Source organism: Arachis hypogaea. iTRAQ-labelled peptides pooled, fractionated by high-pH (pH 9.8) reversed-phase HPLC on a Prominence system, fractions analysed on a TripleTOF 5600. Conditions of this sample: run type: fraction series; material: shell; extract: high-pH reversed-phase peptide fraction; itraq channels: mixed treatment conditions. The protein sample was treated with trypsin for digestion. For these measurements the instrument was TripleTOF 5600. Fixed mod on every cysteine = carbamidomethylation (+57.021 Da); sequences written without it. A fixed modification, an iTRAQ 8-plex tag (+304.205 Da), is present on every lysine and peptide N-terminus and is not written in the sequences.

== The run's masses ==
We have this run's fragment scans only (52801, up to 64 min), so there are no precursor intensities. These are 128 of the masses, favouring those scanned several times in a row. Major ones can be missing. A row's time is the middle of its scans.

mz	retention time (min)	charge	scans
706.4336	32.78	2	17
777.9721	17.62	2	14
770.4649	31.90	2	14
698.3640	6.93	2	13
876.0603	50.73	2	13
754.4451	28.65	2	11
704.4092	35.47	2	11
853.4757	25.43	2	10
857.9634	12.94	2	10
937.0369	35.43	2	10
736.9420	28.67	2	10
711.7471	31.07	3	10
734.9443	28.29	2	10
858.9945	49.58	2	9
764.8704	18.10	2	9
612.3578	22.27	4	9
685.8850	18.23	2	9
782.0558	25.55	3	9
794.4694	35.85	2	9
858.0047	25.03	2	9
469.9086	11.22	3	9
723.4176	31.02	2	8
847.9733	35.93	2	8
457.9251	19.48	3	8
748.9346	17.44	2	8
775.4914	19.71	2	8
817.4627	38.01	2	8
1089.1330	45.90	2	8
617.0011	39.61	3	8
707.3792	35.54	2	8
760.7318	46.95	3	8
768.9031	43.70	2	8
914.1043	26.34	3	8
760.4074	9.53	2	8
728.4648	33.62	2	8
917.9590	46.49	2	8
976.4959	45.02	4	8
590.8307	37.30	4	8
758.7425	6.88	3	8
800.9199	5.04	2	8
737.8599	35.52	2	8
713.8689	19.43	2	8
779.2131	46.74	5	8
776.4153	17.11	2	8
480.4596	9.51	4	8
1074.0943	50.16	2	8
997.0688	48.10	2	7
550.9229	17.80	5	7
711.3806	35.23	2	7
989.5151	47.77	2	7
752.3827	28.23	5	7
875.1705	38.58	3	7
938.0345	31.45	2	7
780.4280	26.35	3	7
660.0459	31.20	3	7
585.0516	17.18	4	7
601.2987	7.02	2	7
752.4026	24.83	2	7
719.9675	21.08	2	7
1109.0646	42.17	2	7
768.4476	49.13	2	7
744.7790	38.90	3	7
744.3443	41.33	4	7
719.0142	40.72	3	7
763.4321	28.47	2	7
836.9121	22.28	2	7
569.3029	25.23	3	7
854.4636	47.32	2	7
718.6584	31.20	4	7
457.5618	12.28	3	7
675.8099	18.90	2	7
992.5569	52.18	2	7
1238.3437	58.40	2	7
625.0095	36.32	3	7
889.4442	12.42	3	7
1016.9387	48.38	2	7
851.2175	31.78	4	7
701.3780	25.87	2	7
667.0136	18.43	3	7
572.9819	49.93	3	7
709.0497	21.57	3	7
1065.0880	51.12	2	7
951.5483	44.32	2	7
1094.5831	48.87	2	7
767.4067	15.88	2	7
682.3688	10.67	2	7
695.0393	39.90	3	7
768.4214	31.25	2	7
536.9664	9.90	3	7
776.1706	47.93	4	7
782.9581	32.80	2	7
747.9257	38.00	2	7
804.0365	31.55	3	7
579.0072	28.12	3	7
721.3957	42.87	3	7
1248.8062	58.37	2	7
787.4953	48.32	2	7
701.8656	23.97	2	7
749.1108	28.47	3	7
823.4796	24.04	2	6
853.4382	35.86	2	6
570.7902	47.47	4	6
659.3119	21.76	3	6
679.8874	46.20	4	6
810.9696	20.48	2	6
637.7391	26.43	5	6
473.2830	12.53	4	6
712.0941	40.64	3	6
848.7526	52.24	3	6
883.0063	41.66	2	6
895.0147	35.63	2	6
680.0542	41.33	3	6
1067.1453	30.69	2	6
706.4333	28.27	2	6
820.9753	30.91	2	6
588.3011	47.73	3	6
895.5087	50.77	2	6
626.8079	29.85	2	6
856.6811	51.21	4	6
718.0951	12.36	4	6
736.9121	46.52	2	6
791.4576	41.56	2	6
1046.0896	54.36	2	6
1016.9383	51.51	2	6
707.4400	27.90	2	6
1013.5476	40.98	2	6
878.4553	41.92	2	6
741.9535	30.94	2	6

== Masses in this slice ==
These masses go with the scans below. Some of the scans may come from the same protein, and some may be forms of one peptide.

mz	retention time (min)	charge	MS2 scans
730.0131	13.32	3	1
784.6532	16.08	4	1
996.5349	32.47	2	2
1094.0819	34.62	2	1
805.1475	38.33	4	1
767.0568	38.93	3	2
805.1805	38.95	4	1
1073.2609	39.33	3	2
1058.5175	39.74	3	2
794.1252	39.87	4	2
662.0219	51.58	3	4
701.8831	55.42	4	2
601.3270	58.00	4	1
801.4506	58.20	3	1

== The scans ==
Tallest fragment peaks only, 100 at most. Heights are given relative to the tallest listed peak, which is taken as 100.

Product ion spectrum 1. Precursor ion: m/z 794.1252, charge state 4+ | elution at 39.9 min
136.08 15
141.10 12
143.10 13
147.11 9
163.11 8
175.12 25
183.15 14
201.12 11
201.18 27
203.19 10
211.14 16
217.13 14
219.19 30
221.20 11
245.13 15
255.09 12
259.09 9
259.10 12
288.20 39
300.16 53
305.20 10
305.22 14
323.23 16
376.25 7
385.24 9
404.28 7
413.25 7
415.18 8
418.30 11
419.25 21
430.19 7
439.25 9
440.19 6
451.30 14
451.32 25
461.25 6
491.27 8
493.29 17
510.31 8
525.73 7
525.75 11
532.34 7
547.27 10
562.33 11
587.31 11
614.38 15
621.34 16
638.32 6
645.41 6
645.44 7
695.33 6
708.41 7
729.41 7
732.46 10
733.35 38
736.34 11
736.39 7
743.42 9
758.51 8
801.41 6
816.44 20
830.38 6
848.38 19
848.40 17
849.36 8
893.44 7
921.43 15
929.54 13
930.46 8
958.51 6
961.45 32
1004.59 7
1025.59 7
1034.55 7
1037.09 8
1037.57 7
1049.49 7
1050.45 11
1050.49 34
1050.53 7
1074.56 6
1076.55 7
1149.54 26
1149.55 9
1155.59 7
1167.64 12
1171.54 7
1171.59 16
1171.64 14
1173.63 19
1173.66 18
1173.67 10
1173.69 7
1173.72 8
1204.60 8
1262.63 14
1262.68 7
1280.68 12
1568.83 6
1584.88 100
Top candidate: GMQDGQEVLFYEDGEPIIDGESGDLR - 0.99
Protein: DnaJ protein ERDJ3B (Ahy_A06g027099, A0A445CMM2)
Ions assigned: immonium Y (136.08) | y(1) (175.12) | y(2) (288.20) | internal IDGE (415.18) | y(5) (547.27) | b(3) (621.34) | y(7) (733.35) | y(8)-H2O (830.38) | y(8) (848.38) | b(6) (921.43) | y(9) (961.45) | b(7) (1050.49) | y(10) (1074.56) | b(8) (1149.55) | y(11) (1171.59) | b(9) (1262.63)

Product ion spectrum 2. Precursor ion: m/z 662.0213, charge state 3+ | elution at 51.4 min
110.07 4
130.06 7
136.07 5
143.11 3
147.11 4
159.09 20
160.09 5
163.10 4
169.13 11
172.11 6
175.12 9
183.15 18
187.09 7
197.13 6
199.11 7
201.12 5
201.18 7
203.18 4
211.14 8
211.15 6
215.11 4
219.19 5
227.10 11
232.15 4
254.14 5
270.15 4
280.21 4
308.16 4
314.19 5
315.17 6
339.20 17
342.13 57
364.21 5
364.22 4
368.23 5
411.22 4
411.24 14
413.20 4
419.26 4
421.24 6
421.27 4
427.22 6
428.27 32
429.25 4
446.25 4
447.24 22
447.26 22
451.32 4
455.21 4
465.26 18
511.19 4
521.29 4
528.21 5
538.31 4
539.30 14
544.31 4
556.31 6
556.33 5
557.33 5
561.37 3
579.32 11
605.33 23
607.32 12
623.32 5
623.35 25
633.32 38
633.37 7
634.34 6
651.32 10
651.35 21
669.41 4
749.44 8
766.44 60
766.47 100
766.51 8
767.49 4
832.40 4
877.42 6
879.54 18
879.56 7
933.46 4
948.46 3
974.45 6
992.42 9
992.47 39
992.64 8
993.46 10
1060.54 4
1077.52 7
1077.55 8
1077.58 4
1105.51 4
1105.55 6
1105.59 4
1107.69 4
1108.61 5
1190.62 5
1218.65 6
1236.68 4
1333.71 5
Top candidate: no reliable match

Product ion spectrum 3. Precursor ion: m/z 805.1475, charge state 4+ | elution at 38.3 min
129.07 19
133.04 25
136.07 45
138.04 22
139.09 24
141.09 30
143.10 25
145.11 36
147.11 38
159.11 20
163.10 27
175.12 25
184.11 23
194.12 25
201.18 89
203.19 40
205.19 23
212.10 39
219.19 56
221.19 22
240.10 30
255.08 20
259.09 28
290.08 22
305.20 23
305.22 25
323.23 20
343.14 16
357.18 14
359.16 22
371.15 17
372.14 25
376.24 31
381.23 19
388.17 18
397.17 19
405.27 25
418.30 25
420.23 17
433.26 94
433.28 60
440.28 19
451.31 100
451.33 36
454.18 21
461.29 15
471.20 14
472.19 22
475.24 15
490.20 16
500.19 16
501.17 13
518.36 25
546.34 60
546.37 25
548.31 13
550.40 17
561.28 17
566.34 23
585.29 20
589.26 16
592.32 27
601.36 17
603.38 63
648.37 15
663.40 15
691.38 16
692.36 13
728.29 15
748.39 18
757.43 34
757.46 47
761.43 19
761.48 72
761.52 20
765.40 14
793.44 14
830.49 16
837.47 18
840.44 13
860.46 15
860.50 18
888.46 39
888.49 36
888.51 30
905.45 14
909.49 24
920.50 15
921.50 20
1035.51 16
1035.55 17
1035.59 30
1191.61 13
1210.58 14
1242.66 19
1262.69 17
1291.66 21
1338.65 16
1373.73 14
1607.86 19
Top candidate: QIGPGMFQQMTEQVCEQCPNVK - 0.90
Protein: DnaJ protein ERDJ3B (Ahy_A06g027099, A0A445CMM2)
Ions assigned: a(1) (405.27) | b(1) (433.26) | y(1) (451.31) | a(2) (518.36) | b(2) (546.34) | b(3) (603.38) | b(5) (757.46) | y(4) (761.48) | b(6) (888.49) | y(5) (921.50) | b(7) (1035.55) | b(9) (1291.66) | y(8) (1338.65)

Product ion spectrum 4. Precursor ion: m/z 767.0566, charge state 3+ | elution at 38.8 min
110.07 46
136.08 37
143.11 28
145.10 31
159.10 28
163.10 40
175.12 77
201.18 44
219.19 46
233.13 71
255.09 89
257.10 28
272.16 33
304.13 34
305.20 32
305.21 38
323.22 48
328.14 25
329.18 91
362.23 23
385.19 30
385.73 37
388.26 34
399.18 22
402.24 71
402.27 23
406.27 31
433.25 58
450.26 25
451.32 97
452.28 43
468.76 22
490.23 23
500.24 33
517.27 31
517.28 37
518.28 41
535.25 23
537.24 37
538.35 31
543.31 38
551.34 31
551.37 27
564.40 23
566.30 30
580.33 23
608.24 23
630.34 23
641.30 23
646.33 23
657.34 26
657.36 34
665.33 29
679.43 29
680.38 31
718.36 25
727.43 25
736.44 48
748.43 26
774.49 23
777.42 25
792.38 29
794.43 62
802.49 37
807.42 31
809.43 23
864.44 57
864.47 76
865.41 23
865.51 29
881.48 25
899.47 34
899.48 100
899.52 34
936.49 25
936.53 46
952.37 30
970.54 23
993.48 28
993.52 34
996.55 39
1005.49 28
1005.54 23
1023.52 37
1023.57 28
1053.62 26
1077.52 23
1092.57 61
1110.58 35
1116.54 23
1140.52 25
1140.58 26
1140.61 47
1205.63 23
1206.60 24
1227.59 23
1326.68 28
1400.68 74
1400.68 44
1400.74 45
Top candidate: THNLEPYFESFIN(deam)NLR - 0.98
Protein: Keratin, type II cytoskeletal 1 (KRT1, P04264, Homo sapiens) (or a close relative), a common contaminant
Ions assigned: immonium H (110.07) | immonium Y (136.08) | y(1) (175.12) | b(2)²⁺ (272.16) | whole tag (305.21) | b(3)²⁺ (329.18) | b(4)²⁺ (385.73) | y(3) (402.24) | y(4)-NH3 (500.24) | y(4) (517.27) | b(2) (543.31) | b(3) (657.36) | b(9)²⁺ (718.36) | y(6) (777.42) | y(7) (864.47) | b(5)-H2O (881.48) | b(5) (899.48) | b(6) (996.55) | y(9) (1140.58) | y(11) (1400.68)

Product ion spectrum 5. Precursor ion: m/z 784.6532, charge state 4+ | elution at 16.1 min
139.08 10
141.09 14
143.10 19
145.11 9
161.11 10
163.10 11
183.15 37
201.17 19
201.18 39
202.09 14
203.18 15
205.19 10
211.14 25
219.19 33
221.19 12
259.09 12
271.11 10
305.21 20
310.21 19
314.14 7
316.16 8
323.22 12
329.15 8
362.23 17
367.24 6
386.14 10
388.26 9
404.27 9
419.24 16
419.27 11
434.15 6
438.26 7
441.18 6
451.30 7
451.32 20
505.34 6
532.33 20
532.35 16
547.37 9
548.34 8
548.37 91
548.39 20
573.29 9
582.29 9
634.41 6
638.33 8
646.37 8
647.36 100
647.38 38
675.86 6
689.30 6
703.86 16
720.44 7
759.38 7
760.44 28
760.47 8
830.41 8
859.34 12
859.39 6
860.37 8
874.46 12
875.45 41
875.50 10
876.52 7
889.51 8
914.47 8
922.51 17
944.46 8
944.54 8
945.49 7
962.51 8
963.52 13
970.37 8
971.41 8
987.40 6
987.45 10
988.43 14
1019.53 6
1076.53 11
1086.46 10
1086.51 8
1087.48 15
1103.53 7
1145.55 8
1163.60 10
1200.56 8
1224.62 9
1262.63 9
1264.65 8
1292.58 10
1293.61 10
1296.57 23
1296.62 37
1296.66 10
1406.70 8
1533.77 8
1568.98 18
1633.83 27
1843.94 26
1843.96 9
Top candidate: GGLDIDSNSEPIVQGQTEDRGDPK - 0.99
Protein: BAT2 N-terminal domain-containing protein (Ahy_A01g002109, A0A445EQD9)
Ions assigned: whole tag (305.21) | internal DRG (329.15) | b(1) (362.23) | b(2) (419.24) | internal PIVQ (438.26) | y(1) (451.32) | b(3) (532.35) | y(2) (548.37) | y(3)-NH3 (646.37) | b(4) (647.36) | y(10)²⁺ (703.86) | y(11)-NH3²⁺ (759.38) | b(5) (760.44) | y(20)³⁺ (830.41) | y(5) (876.52) | y(14)²⁺ (922.51) | b(7) (962.51) | b(8) (1076.53) | b(9)-H2O (1145.55) | b(9) (1163.60) | y(21)-H2O²⁺ (1293.61) | y(10) (1406.70) | y(12) (1633.83) | y(14) (1843.96)

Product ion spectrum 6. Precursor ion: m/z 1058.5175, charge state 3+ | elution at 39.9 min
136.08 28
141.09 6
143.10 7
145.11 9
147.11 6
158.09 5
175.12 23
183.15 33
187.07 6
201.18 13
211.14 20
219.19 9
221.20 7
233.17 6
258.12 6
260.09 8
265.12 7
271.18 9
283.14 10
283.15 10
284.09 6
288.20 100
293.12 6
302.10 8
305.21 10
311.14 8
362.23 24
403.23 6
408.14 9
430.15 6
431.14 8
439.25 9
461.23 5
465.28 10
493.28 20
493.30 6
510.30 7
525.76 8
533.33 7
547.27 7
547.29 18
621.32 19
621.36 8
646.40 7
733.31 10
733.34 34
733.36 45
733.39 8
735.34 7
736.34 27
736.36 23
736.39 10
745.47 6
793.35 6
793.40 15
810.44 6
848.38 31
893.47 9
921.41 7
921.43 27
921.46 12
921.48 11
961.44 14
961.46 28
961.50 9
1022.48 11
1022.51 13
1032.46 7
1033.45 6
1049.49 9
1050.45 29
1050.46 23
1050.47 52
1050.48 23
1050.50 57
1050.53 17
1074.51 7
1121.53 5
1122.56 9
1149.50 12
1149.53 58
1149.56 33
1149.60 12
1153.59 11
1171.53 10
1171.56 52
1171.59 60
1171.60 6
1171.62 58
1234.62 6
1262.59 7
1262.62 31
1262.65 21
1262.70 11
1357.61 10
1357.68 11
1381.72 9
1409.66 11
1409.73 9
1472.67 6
The same neutral mass as scan 1, in a different charge state and at about the same time. The peaks in common include scan 1's b(8), b(9), y(1), y(2), y(7), y(8), y(9) and y(11).
Top candidate: GMQDGQEVLFYEDGEPIIDGESGDLR - 0.99
Protein: DnaJ protein ERDJ3B (Ahy_A06g027099, A0A445CMM2)
Ions assigned: immonium Y (136.08) | y(1)-NH3 (158.09) | y(1) (175.12) | y(2)-NH3 (271.18) | y(2) (288.20) | whole tag (305.21) | b(1) (362.23) | y(3) (403.23) | internal YED (408.14) | internal EDGE (431.14) | internal PIID (439.25) | a(2) (465.28) | b(2) (493.28) | y(5) (547.29) | b(3) (621.32) | y(7) (733.36) | b(4) (736.36) | b(5) (793.40) | y(8) (848.38) | b(6) (921.43) | y(9) (961.46) | b(7)-H2O (1032.46) | b(7)-NH3 (1033.45) | b(7) (1050.48) | b(8) (1149.56) | y(11)-H2O (1153.59) | y(11) (1171.60) | b(9) (1262.62) | y(13) (1357.68) | a(10) (1381.72) | b(10) (1409.73) | y(14) (1472.67)

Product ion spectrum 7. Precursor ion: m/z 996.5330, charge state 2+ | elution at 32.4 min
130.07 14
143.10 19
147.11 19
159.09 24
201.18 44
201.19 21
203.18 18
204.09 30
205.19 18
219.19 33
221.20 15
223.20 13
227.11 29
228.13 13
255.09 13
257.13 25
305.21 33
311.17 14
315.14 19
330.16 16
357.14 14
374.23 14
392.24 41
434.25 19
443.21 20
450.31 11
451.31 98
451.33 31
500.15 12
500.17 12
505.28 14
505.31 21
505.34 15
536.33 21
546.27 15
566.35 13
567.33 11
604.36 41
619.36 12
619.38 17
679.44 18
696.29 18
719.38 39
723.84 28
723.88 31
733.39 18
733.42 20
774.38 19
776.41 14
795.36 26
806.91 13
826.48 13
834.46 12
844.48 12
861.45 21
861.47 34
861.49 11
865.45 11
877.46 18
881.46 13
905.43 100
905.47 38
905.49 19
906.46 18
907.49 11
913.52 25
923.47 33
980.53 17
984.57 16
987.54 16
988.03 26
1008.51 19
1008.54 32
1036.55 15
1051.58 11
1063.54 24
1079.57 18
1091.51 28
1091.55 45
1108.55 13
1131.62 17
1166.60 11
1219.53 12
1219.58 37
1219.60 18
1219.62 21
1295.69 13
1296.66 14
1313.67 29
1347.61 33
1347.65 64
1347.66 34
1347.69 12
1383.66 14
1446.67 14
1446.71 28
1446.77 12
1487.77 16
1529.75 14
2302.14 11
Top candidate: SLNNQFASFIDK - 0.99
Protein: Keratin, type II cytoskeletal 1 (KRT1, P04264, Homo sapiens) (or a close relative), a common contaminant
Ions assigned: whole tag (305.21) | b(1) (392.24) | y(1) (451.31) | y(2) (566.35) | b(3) (619.38) | y(3) (679.44) | b(4) (733.42) | y(4) (826.48) | b(5) (861.47) | y(5) (913.52) | y(6) (984.57) | prec-H2O²⁺ (987.54) | prec-NH3²⁺ (988.03) | b(6) (1008.54) | a(7) (1051.58) | b(7) (1079.57) | y(7) (1131.62) | b(8) (1166.60) | b(9)-H2O (1295.69) | b(9)-NH3 (1296.66) | b(9) (1313.67) | y(10) (1487.77)
Looks chimeric with: EAVDGEWQQVTTVEP (2+, m/z 996.51): y(5) (546.27) | b(3) (604.36) | b(8) (1219.58) | b(9) (1347.65) | b(10) (1446.71)

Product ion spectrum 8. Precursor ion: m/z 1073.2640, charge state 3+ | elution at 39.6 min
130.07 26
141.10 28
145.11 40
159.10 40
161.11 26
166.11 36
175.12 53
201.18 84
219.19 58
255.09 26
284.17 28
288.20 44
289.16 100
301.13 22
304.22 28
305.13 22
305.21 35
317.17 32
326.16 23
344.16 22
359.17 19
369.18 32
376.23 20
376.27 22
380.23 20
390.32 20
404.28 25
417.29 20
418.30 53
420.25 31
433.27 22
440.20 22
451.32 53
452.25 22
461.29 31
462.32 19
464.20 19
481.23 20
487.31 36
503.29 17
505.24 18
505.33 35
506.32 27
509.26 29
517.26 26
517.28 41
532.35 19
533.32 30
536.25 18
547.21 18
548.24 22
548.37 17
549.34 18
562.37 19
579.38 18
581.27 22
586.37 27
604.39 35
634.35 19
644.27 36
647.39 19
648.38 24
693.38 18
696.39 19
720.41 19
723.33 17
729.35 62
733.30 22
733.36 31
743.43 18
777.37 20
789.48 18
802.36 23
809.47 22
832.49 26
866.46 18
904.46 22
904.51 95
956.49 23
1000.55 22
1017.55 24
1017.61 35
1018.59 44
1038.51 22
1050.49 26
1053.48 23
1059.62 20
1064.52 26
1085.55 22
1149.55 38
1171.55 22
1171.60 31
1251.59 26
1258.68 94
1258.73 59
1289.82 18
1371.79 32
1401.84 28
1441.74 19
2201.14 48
Top candidate: LSVGQDLPPNYGDWLPKPDLDNR - 0.99
Protein: 4-alpha-glucanotransferase (Ahy_A10g048682, A0A445B5M7)
Ions assigned: y(1) (175.12) | y(2) (289.16) | b(1) (418.30) | b(2)-H2O (487.31) | b(2) (505.33) | y(4) (517.28) | internal PNYGD (547.21) | b(3) (604.39) | internal PPNYGD (644.27) | y(6) (729.35) | b(5) (789.48) | b(6) (904.51) | b(7)-NH3 (1000.55) | y(8) (1258.68) | y(9) (1371.79) | y(16) (2201.14)

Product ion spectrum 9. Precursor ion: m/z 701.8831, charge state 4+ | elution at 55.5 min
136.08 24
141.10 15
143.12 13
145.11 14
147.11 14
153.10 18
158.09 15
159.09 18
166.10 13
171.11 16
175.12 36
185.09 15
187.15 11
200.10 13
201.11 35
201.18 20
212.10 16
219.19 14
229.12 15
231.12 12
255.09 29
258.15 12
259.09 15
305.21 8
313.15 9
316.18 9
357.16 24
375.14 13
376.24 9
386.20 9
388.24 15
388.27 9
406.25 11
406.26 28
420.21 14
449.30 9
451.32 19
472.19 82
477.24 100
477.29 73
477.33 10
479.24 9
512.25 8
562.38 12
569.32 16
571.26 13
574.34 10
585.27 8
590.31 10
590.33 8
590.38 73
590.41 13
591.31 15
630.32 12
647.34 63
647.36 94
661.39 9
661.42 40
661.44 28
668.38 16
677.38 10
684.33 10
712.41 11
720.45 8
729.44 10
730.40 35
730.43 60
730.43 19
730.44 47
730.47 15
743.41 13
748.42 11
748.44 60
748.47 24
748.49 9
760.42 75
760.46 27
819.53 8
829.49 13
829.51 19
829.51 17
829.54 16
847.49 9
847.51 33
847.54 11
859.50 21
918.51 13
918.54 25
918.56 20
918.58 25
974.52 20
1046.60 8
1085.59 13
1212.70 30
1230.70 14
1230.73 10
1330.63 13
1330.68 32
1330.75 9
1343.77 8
Top candidate: TALASVAQTTIIPMQDVLGLGSSAR - 0.99
Protein: 4-alpha-glucanotransferase (Ahy_A10g048682, A0A445B5M7)
Ions assigned: y(1)-NH3 (158.09) | internal VA (171.11) | y(1) (175.12) | internal AQ (200.10) | internal PMQ (357.16) | internal SVAQ (386.20) | b(1) (406.26) | a(2) (449.30) | internal PMQD (472.19) | y(5) (477.24) | b(2) (477.29) | a(3) (562.38) | y(6) (590.33) | b(3) (590.38) | y(7)-NH3 (630.32) | y(7) (647.36) | b(4) (661.42) | internal PMQDVL (684.33) | a(5) (720.45) | b(5)-H2O (730.44) | y(8)-NH3 (743.41) | b(5) (748.44) | y(8) (760.42) | b(6)-H2O (829.51) | b(6) (847.51) | y(9) (859.50) | b(7) (918.56) | y(10) (974.52) | b(8) (1046.60) | b(10)-H2O (1230.70) | y(13) (1330.68) | b(11)-H2O (1343.77)

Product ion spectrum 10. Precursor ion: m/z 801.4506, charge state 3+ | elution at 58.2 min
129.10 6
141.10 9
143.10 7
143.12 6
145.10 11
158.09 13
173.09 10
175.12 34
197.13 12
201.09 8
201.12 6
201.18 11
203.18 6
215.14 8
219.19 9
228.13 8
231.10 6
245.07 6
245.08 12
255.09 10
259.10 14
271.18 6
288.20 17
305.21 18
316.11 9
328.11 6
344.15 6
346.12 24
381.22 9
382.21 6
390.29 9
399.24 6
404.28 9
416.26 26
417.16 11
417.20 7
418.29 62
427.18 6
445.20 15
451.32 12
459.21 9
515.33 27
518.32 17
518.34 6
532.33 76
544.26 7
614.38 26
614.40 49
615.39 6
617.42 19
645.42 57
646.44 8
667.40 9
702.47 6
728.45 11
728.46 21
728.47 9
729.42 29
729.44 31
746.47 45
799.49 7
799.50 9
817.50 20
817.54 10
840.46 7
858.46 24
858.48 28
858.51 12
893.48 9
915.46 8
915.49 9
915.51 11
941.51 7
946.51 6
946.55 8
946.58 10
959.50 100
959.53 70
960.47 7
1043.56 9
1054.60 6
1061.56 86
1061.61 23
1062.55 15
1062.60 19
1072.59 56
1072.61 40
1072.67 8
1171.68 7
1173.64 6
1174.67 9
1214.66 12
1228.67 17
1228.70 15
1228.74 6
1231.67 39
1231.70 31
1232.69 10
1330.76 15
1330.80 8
Top candidate: INITAEDLGVITEDVVQLR - 0.99
Protein: 4-alpha-glucanotransferase (Ahy_A10g048682, A0A445B5M7)
Ions assigned: internal TA-CO (145.10) | y(1)-NH3 (158.09) | internal TA (173.09) | y(1) (175.12) | internal AE (201.09) | internal TE (231.10) | y(2)-NH3 (271.18) | y(2) (288.20) | whole tag (305.21) | internal AED (316.11) | internal TED-H2O (328.11) | internal TED (346.12) | y(3)-NH3 (399.24) | y(3) (416.26) | b(1) (418.29) | internal TEDV (445.20) | internal ITED (459.21) | y(4) (515.33) | b(2) (532.33) | y(5) (614.40) | a(3) (617.42) | b(3) (645.42) | b(4)-H2O (728.46) | y(6) (729.42) | b(4)-NH3 (729.44) | b(4) (746.47) | b(5)-H2O (799.50) | b(5) (817.50) | y(7)-H2O (840.46) | y(7) (858.46) | y(8)-H2O (941.51) | b(6) (946.55) | y(8) (959.53) | b(7)-H2O (1043.56) | y(9)-H2O (1054.60) | b(7) (1061.56) | y(9) (1072.61) | y(10) (1171.68) | b(8) (1174.67) | b(9)-NH3 (1214.66) | y(11) (1228.70) | b(9) (1231.70) | b(10) (1330.76)

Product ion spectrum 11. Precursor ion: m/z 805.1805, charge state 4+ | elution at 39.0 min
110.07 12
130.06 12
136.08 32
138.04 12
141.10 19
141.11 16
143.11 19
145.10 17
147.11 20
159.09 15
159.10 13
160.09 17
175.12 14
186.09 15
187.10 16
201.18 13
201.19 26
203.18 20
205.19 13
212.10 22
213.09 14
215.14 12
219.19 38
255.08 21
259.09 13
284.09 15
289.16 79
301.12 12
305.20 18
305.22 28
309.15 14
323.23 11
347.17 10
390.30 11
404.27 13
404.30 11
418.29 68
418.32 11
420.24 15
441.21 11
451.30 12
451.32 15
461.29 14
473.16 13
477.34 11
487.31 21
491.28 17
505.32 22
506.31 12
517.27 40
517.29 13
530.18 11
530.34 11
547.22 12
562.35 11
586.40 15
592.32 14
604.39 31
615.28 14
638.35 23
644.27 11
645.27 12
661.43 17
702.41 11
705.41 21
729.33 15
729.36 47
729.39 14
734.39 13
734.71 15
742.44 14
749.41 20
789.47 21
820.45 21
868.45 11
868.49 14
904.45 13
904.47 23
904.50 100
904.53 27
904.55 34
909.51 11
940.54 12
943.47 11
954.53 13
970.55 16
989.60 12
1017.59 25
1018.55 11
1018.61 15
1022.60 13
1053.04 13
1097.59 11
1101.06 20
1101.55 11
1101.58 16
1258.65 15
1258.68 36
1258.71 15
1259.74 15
Same neutral mass as scan 8, in a different charge state. Shared peaks include that scan's b(2), b(3), b(5), b(6), y(1), y(2), y(6) and y(8).
Top candidate: LSVGQDLPPNYGDWLPKPDLDNR - 0.99
Protein: 4-alpha-glucanotransferase (Ahy_A10g048682, A0A445B5M7)
Ions assigned: immonium Y (136.08) | immonium W (159.09) | y(1) (175.12) | y(2) (289.16) | internal PPN (309.15) | a(1) (390.30) | b(1) (418.29) | y(8)³⁺ (420.24) | a(2) (477.34) | b(2)-H2O (487.31) | b(2) (505.32) | y(4) (517.27) | b(3)-H2O (586.40) | b(3) (604.39) | y(5)-NH3 (615.28) | internal PPNYGD (644.27) | b(4) (661.43) | y(6) (729.36) | y(16)³⁺ (734.39) | internal PKPD (742.44) | b(5) (789.47) | b(6) (904.50) | internal PKPDLD (970.55) | b(7) (1017.59) | b(8)-NH3 (1097.59) | y(16)²⁺ (1101.06) | y(8) (1258.71)

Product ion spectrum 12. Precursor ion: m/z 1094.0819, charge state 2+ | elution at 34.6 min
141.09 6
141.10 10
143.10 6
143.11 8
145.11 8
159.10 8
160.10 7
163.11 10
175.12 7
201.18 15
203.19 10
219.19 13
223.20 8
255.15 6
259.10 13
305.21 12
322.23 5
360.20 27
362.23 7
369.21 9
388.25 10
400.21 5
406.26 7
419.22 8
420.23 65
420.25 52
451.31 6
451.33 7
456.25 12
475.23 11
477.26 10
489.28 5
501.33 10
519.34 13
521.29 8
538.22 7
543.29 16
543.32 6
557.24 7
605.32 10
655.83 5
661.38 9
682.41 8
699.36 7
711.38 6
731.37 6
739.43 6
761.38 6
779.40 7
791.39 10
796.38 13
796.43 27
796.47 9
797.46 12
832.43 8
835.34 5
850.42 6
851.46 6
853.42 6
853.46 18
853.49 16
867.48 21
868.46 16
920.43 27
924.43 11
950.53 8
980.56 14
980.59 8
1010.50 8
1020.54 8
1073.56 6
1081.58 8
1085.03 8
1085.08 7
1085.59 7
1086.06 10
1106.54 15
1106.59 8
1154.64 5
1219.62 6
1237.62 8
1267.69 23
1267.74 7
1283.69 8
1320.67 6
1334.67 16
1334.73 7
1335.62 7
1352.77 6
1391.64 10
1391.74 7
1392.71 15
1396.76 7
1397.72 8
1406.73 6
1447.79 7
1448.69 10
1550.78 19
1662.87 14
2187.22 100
Top candidate: TLYGNPPIFIYEN(deam)GQR - 0.85
Protein: Beta-glucosidase (Ahy_A02g005946, A0A445E8W5)
Ions assigned: y(3) (360.20) | b(1) (406.26) | y(4) (475.23) | b(2)-H2O (501.33) | b(2) (519.34) | b(3) (682.41) | b(4) (739.43) | b(6) (950.53) | prec-H2O²⁺ (1085.08) | y(10)-H2O (1219.62) | y(10) (1237.62) | y(11) (1334.67)

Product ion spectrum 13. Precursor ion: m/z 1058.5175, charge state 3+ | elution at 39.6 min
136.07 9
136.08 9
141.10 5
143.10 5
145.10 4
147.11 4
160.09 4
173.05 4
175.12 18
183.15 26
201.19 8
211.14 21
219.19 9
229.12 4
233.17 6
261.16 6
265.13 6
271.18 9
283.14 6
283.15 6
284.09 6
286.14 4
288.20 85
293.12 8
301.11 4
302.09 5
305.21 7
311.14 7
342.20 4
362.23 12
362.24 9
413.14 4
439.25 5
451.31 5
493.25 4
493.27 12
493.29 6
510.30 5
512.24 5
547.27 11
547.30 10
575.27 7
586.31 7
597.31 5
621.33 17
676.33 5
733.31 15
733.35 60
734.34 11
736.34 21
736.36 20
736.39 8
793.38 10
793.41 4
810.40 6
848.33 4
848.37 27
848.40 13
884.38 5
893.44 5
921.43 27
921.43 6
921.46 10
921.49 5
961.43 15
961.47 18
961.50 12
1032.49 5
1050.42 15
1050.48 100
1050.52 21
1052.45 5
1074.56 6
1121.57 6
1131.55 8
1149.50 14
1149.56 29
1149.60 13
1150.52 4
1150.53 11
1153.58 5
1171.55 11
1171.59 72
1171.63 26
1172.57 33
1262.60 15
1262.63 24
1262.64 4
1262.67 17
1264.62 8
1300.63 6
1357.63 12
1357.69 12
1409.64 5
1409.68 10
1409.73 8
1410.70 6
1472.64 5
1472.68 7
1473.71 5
The same precursor as scan 6 and at about the same time. The peaks in common include that scan's b(9), y(1), y(2), y(7), y(8), y(9), y(11) and y(14).
Top candidate: GMQDGQEVLFYEDGEPIIDGESGDLR - 0.99
Protein: DnaJ protein ERDJ3B (Ahy_A06g027099, A0A445CMM2)
Ions assigned: immonium Y (136.07) | internal DG (173.05) | y(1) (175.12) | internal PI-CO (183.15) | internal PI (211.14) | y(2)-NH3 (271.18) | y(2) (288.20) | internal QDG (301.11) | internal EDG (302.09) | internal FY (311.14) | internal PIID (439.25) | b(2) (493.27) | y(11)²⁺ (586.31) | b(3) (621.33) | y(6) (676.33) | y(7) (733.35) | b(4) (736.36) | b(5) (793.38) | y(8) (848.37) | a(6) (893.44) | b(6) (921.43) | y(9) (961.47) | b(7)-H2O (1032.49) | b(7) (1050.48) | y(10) (1074.56) | b(8)-H2O (1131.55) | b(8) (1149.56) | y(11)-H2O (1153.58) | y(11) (1171.59) | b(9) (1262.63) | y(12) (1300.63) | y(13) (1357.63) | b(10) (1409.68) | y(14) (1472.68)

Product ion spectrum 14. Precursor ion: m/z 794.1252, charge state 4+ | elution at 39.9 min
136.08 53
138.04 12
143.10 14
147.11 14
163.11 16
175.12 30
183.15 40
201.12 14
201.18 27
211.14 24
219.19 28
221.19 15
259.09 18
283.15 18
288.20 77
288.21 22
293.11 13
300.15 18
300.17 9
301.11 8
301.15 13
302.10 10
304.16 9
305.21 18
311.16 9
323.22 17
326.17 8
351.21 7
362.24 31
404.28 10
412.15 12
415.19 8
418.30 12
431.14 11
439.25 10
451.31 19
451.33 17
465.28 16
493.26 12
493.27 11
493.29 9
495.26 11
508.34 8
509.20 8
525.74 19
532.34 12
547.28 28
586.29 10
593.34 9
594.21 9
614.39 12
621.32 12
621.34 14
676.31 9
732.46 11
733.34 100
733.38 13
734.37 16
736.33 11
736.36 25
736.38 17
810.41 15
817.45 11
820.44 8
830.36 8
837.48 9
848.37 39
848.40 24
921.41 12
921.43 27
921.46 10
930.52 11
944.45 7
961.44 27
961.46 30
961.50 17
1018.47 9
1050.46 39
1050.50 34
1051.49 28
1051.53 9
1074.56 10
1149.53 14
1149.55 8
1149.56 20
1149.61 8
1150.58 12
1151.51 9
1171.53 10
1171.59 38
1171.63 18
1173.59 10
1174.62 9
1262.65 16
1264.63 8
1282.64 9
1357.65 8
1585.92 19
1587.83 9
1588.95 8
Same precursor as scan 1 and at about the same time. The peaks in common include scan 1's b(9), y(1), y(2), y(5), y(7), y(8), y(9) and y(11).
Top candidate: GMQDGQEVLFYEDGEPIIDGESGDLR - 0.99
Protein: DnaJ protein ERDJ3B (Ahy_A06g027099, A0A445CMM2)
Ions assigned: immonium Y (136.08) | y(1) (175.12) | y(2) (288.20) | internal QDG (301.11) | whole tag (305.21) | b(1) (362.24) | internal PIID (439.25) | a(2) (465.28) | b(2) (493.27) | y(5) (547.28) | y(11)²⁺ (586.29) | a(3) (593.34) | b(3) (621.34) | y(6) (676.31) | y(7) (733.34) | b(4) (736.36) | y(8)-H2O (830.36) | y(8) (848.37) | b(6) (921.43) | y(9)-NH3 (944.45) | y(9) (961.46) | b(7) (1050.50) | b(8) (1149.55) | y(11) (1171.59) | b(9) (1262.65) | y(12)-H2O (1282.64) | y(13) (1357.65)

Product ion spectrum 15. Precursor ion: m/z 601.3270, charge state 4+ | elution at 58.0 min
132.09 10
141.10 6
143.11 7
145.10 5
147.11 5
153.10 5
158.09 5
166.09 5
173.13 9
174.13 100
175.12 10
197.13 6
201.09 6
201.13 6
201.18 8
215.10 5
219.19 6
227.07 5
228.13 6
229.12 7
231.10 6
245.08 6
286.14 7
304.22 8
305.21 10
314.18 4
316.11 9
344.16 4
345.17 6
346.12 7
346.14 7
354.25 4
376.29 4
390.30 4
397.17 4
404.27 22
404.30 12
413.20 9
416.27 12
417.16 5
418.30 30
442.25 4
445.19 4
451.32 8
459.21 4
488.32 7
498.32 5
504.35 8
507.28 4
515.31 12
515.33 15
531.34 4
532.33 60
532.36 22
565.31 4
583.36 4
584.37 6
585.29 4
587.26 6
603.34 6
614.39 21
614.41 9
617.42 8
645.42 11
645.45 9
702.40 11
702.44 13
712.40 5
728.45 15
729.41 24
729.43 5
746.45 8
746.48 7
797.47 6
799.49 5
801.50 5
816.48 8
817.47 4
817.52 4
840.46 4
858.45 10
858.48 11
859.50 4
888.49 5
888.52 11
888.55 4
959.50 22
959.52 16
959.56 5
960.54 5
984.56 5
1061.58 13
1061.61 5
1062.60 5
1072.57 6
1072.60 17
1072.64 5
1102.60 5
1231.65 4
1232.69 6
The same neutral mass as scan 10, at another charge and at about the same time. Shared peaks include that scan's b(7), y(1), y(3), y(4), y(5), y(6), y(8) and y(9).
Top candidate: INITAEDLGVITEDVVQLR - 0.99
Protein: 4-alpha-glucanotransferase (Ahy_A10g048682, A0A445B5M7)
Ions assigned: y(1)-NH3 (158.09) | y(1) (175.12) | a(1) (390.30) | y(3) (416.27) | b(1) (418.30) | internal ITED (459.21) | a(2) (504.35) | b(2)-NH3 (515.31) | y(4) (515.33) | b(2) (532.33) | y(5) (614.39) | a(3) (617.42) | b(3) (645.42) | y(6)-NH3 (712.40) | b(4)-H2O (728.45) | y(6) (729.43) | b(4) (746.48) | b(5)-H2O (799.49) | b(5) (817.52) | y(7)-H2O (840.46) | y(7) (858.48) | y(8) (959.52) | b(7) (1061.58) | y(9) (1072.60)

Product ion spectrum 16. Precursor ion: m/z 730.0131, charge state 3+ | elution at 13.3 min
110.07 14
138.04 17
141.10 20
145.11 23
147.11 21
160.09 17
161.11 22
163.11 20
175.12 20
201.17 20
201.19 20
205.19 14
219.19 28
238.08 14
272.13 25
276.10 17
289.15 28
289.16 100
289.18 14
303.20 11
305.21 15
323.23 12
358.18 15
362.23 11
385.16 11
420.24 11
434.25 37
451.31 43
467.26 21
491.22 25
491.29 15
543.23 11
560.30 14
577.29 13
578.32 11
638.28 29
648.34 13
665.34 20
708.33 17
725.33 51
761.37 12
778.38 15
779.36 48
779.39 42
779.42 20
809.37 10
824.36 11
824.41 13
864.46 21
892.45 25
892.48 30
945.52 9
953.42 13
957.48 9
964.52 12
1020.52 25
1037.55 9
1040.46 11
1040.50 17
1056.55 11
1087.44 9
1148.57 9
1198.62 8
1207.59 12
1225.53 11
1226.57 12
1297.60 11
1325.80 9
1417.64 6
Top candidate: EGSSNLAGQSEVSFSN(deam)NR - 0.98
Protein: TOG domain-containing protein (Ahy_B01g051489, A0A445ALY6)
Ions assigned: y(1) (175.12) | y(2)-NH3 (272.13) | y(2) (289.16) | whole tag (305.21) | b(1) (434.25) | y(4) (491.22) | b(2) (491.29) | b(3)-H2O (560.30) | b(3) (578.32) | y(5) (638.28) | b(4) (665.34) | y(6) (725.33) | b(5)-H2O (761.37) | b(5) (779.39) | y(7) (824.41) | b(6) (892.48) | y(8) (953.42) | b(8) (1020.52) | y(9) (1040.46) | b(9) (1148.57) | y(11) (1225.53)

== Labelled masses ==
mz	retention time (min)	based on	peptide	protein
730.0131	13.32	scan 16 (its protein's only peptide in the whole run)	EGSSNLAGQSEVSFSN(deam)NR	TOG domain-containing protein (A0A445ALY6) (rests on one peptide)
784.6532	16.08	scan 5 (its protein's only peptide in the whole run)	GGLDIDSNSEPIVQGQTEDRGDPK	BAT2 N-terminal domain-containing protein (A0A445EQD9) (rests on one peptide)
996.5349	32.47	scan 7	SLNNQFASFIDK	KRT1 of Homo sapiens (or a close relative), a contaminant
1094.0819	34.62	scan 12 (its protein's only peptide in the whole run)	TLYGNPPIFIYEN(deam)GQR	Beta-glucosidase (A0A445E8W5) (rests on one peptide)
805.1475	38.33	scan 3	QIGPGMFQQMTEQVCEQCPNVK	DnaJ protein ERDJ3B (A0A445CMM2)
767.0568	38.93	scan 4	THNLEPYFESFIN(deam)NLR	KRT1 of Homo sapiens (or a close relative), a contaminant
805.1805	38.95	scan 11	LSVGQDLPPNYGDWLPKPDLDNR	4-alpha-glucanotransferase (A0A445B5M7)
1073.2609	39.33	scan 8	LSVGQDLPPNYGDWLPKPDLDNR	4-alpha-glucanotransferase (A0A445B5M7)
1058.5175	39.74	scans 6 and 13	GMQDGQEVLFYEDGEPIIDGESGDLR	DnaJ protein ERDJ3B (A0A445CMM2)
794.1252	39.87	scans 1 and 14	GMQDGQEVLFYEDGEPIIDGESGDLR	DnaJ protein ERDJ3B (A0A445CMM2)
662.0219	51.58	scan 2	unknown	-
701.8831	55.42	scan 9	TALASVAQTTIIPMQDVLGLGSSAR	4-alpha-glucanotransferase (A0A445B5M7)
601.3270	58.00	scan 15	INITAEDLGVITEDVVQLR	4-alpha-glucanotransferase (A0A445B5M7)
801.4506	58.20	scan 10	INITAEDLGVITEDVVQLR	4-alpha-glucanotransferase (A0A445B5M7)

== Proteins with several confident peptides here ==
- Scans 1, 3, 6, 13 and 14: 2 peptides of DnaJ protein ERDJ3B (Ahy_A06g027099, A0A445CMM2). These scans cover residues 202-223 and 238-263 of its 365 residues.
- Scans 4 and 7: 2 peptides of Keratin, type II cytoskeletal 1 (KRT1, P04264, Homo sapiens), a common contaminant. These scans cover residues 186-197 and 224-239 of its 644 residues.
- Scans 8, 9, 10, 11 and 15: 3 peptides of 4-alpha-glucanotransferase (Ahy_A10g048682, A0A445B5M7). These scans cover residues 54-76, 415-433 and 511-535 of its 576 residues.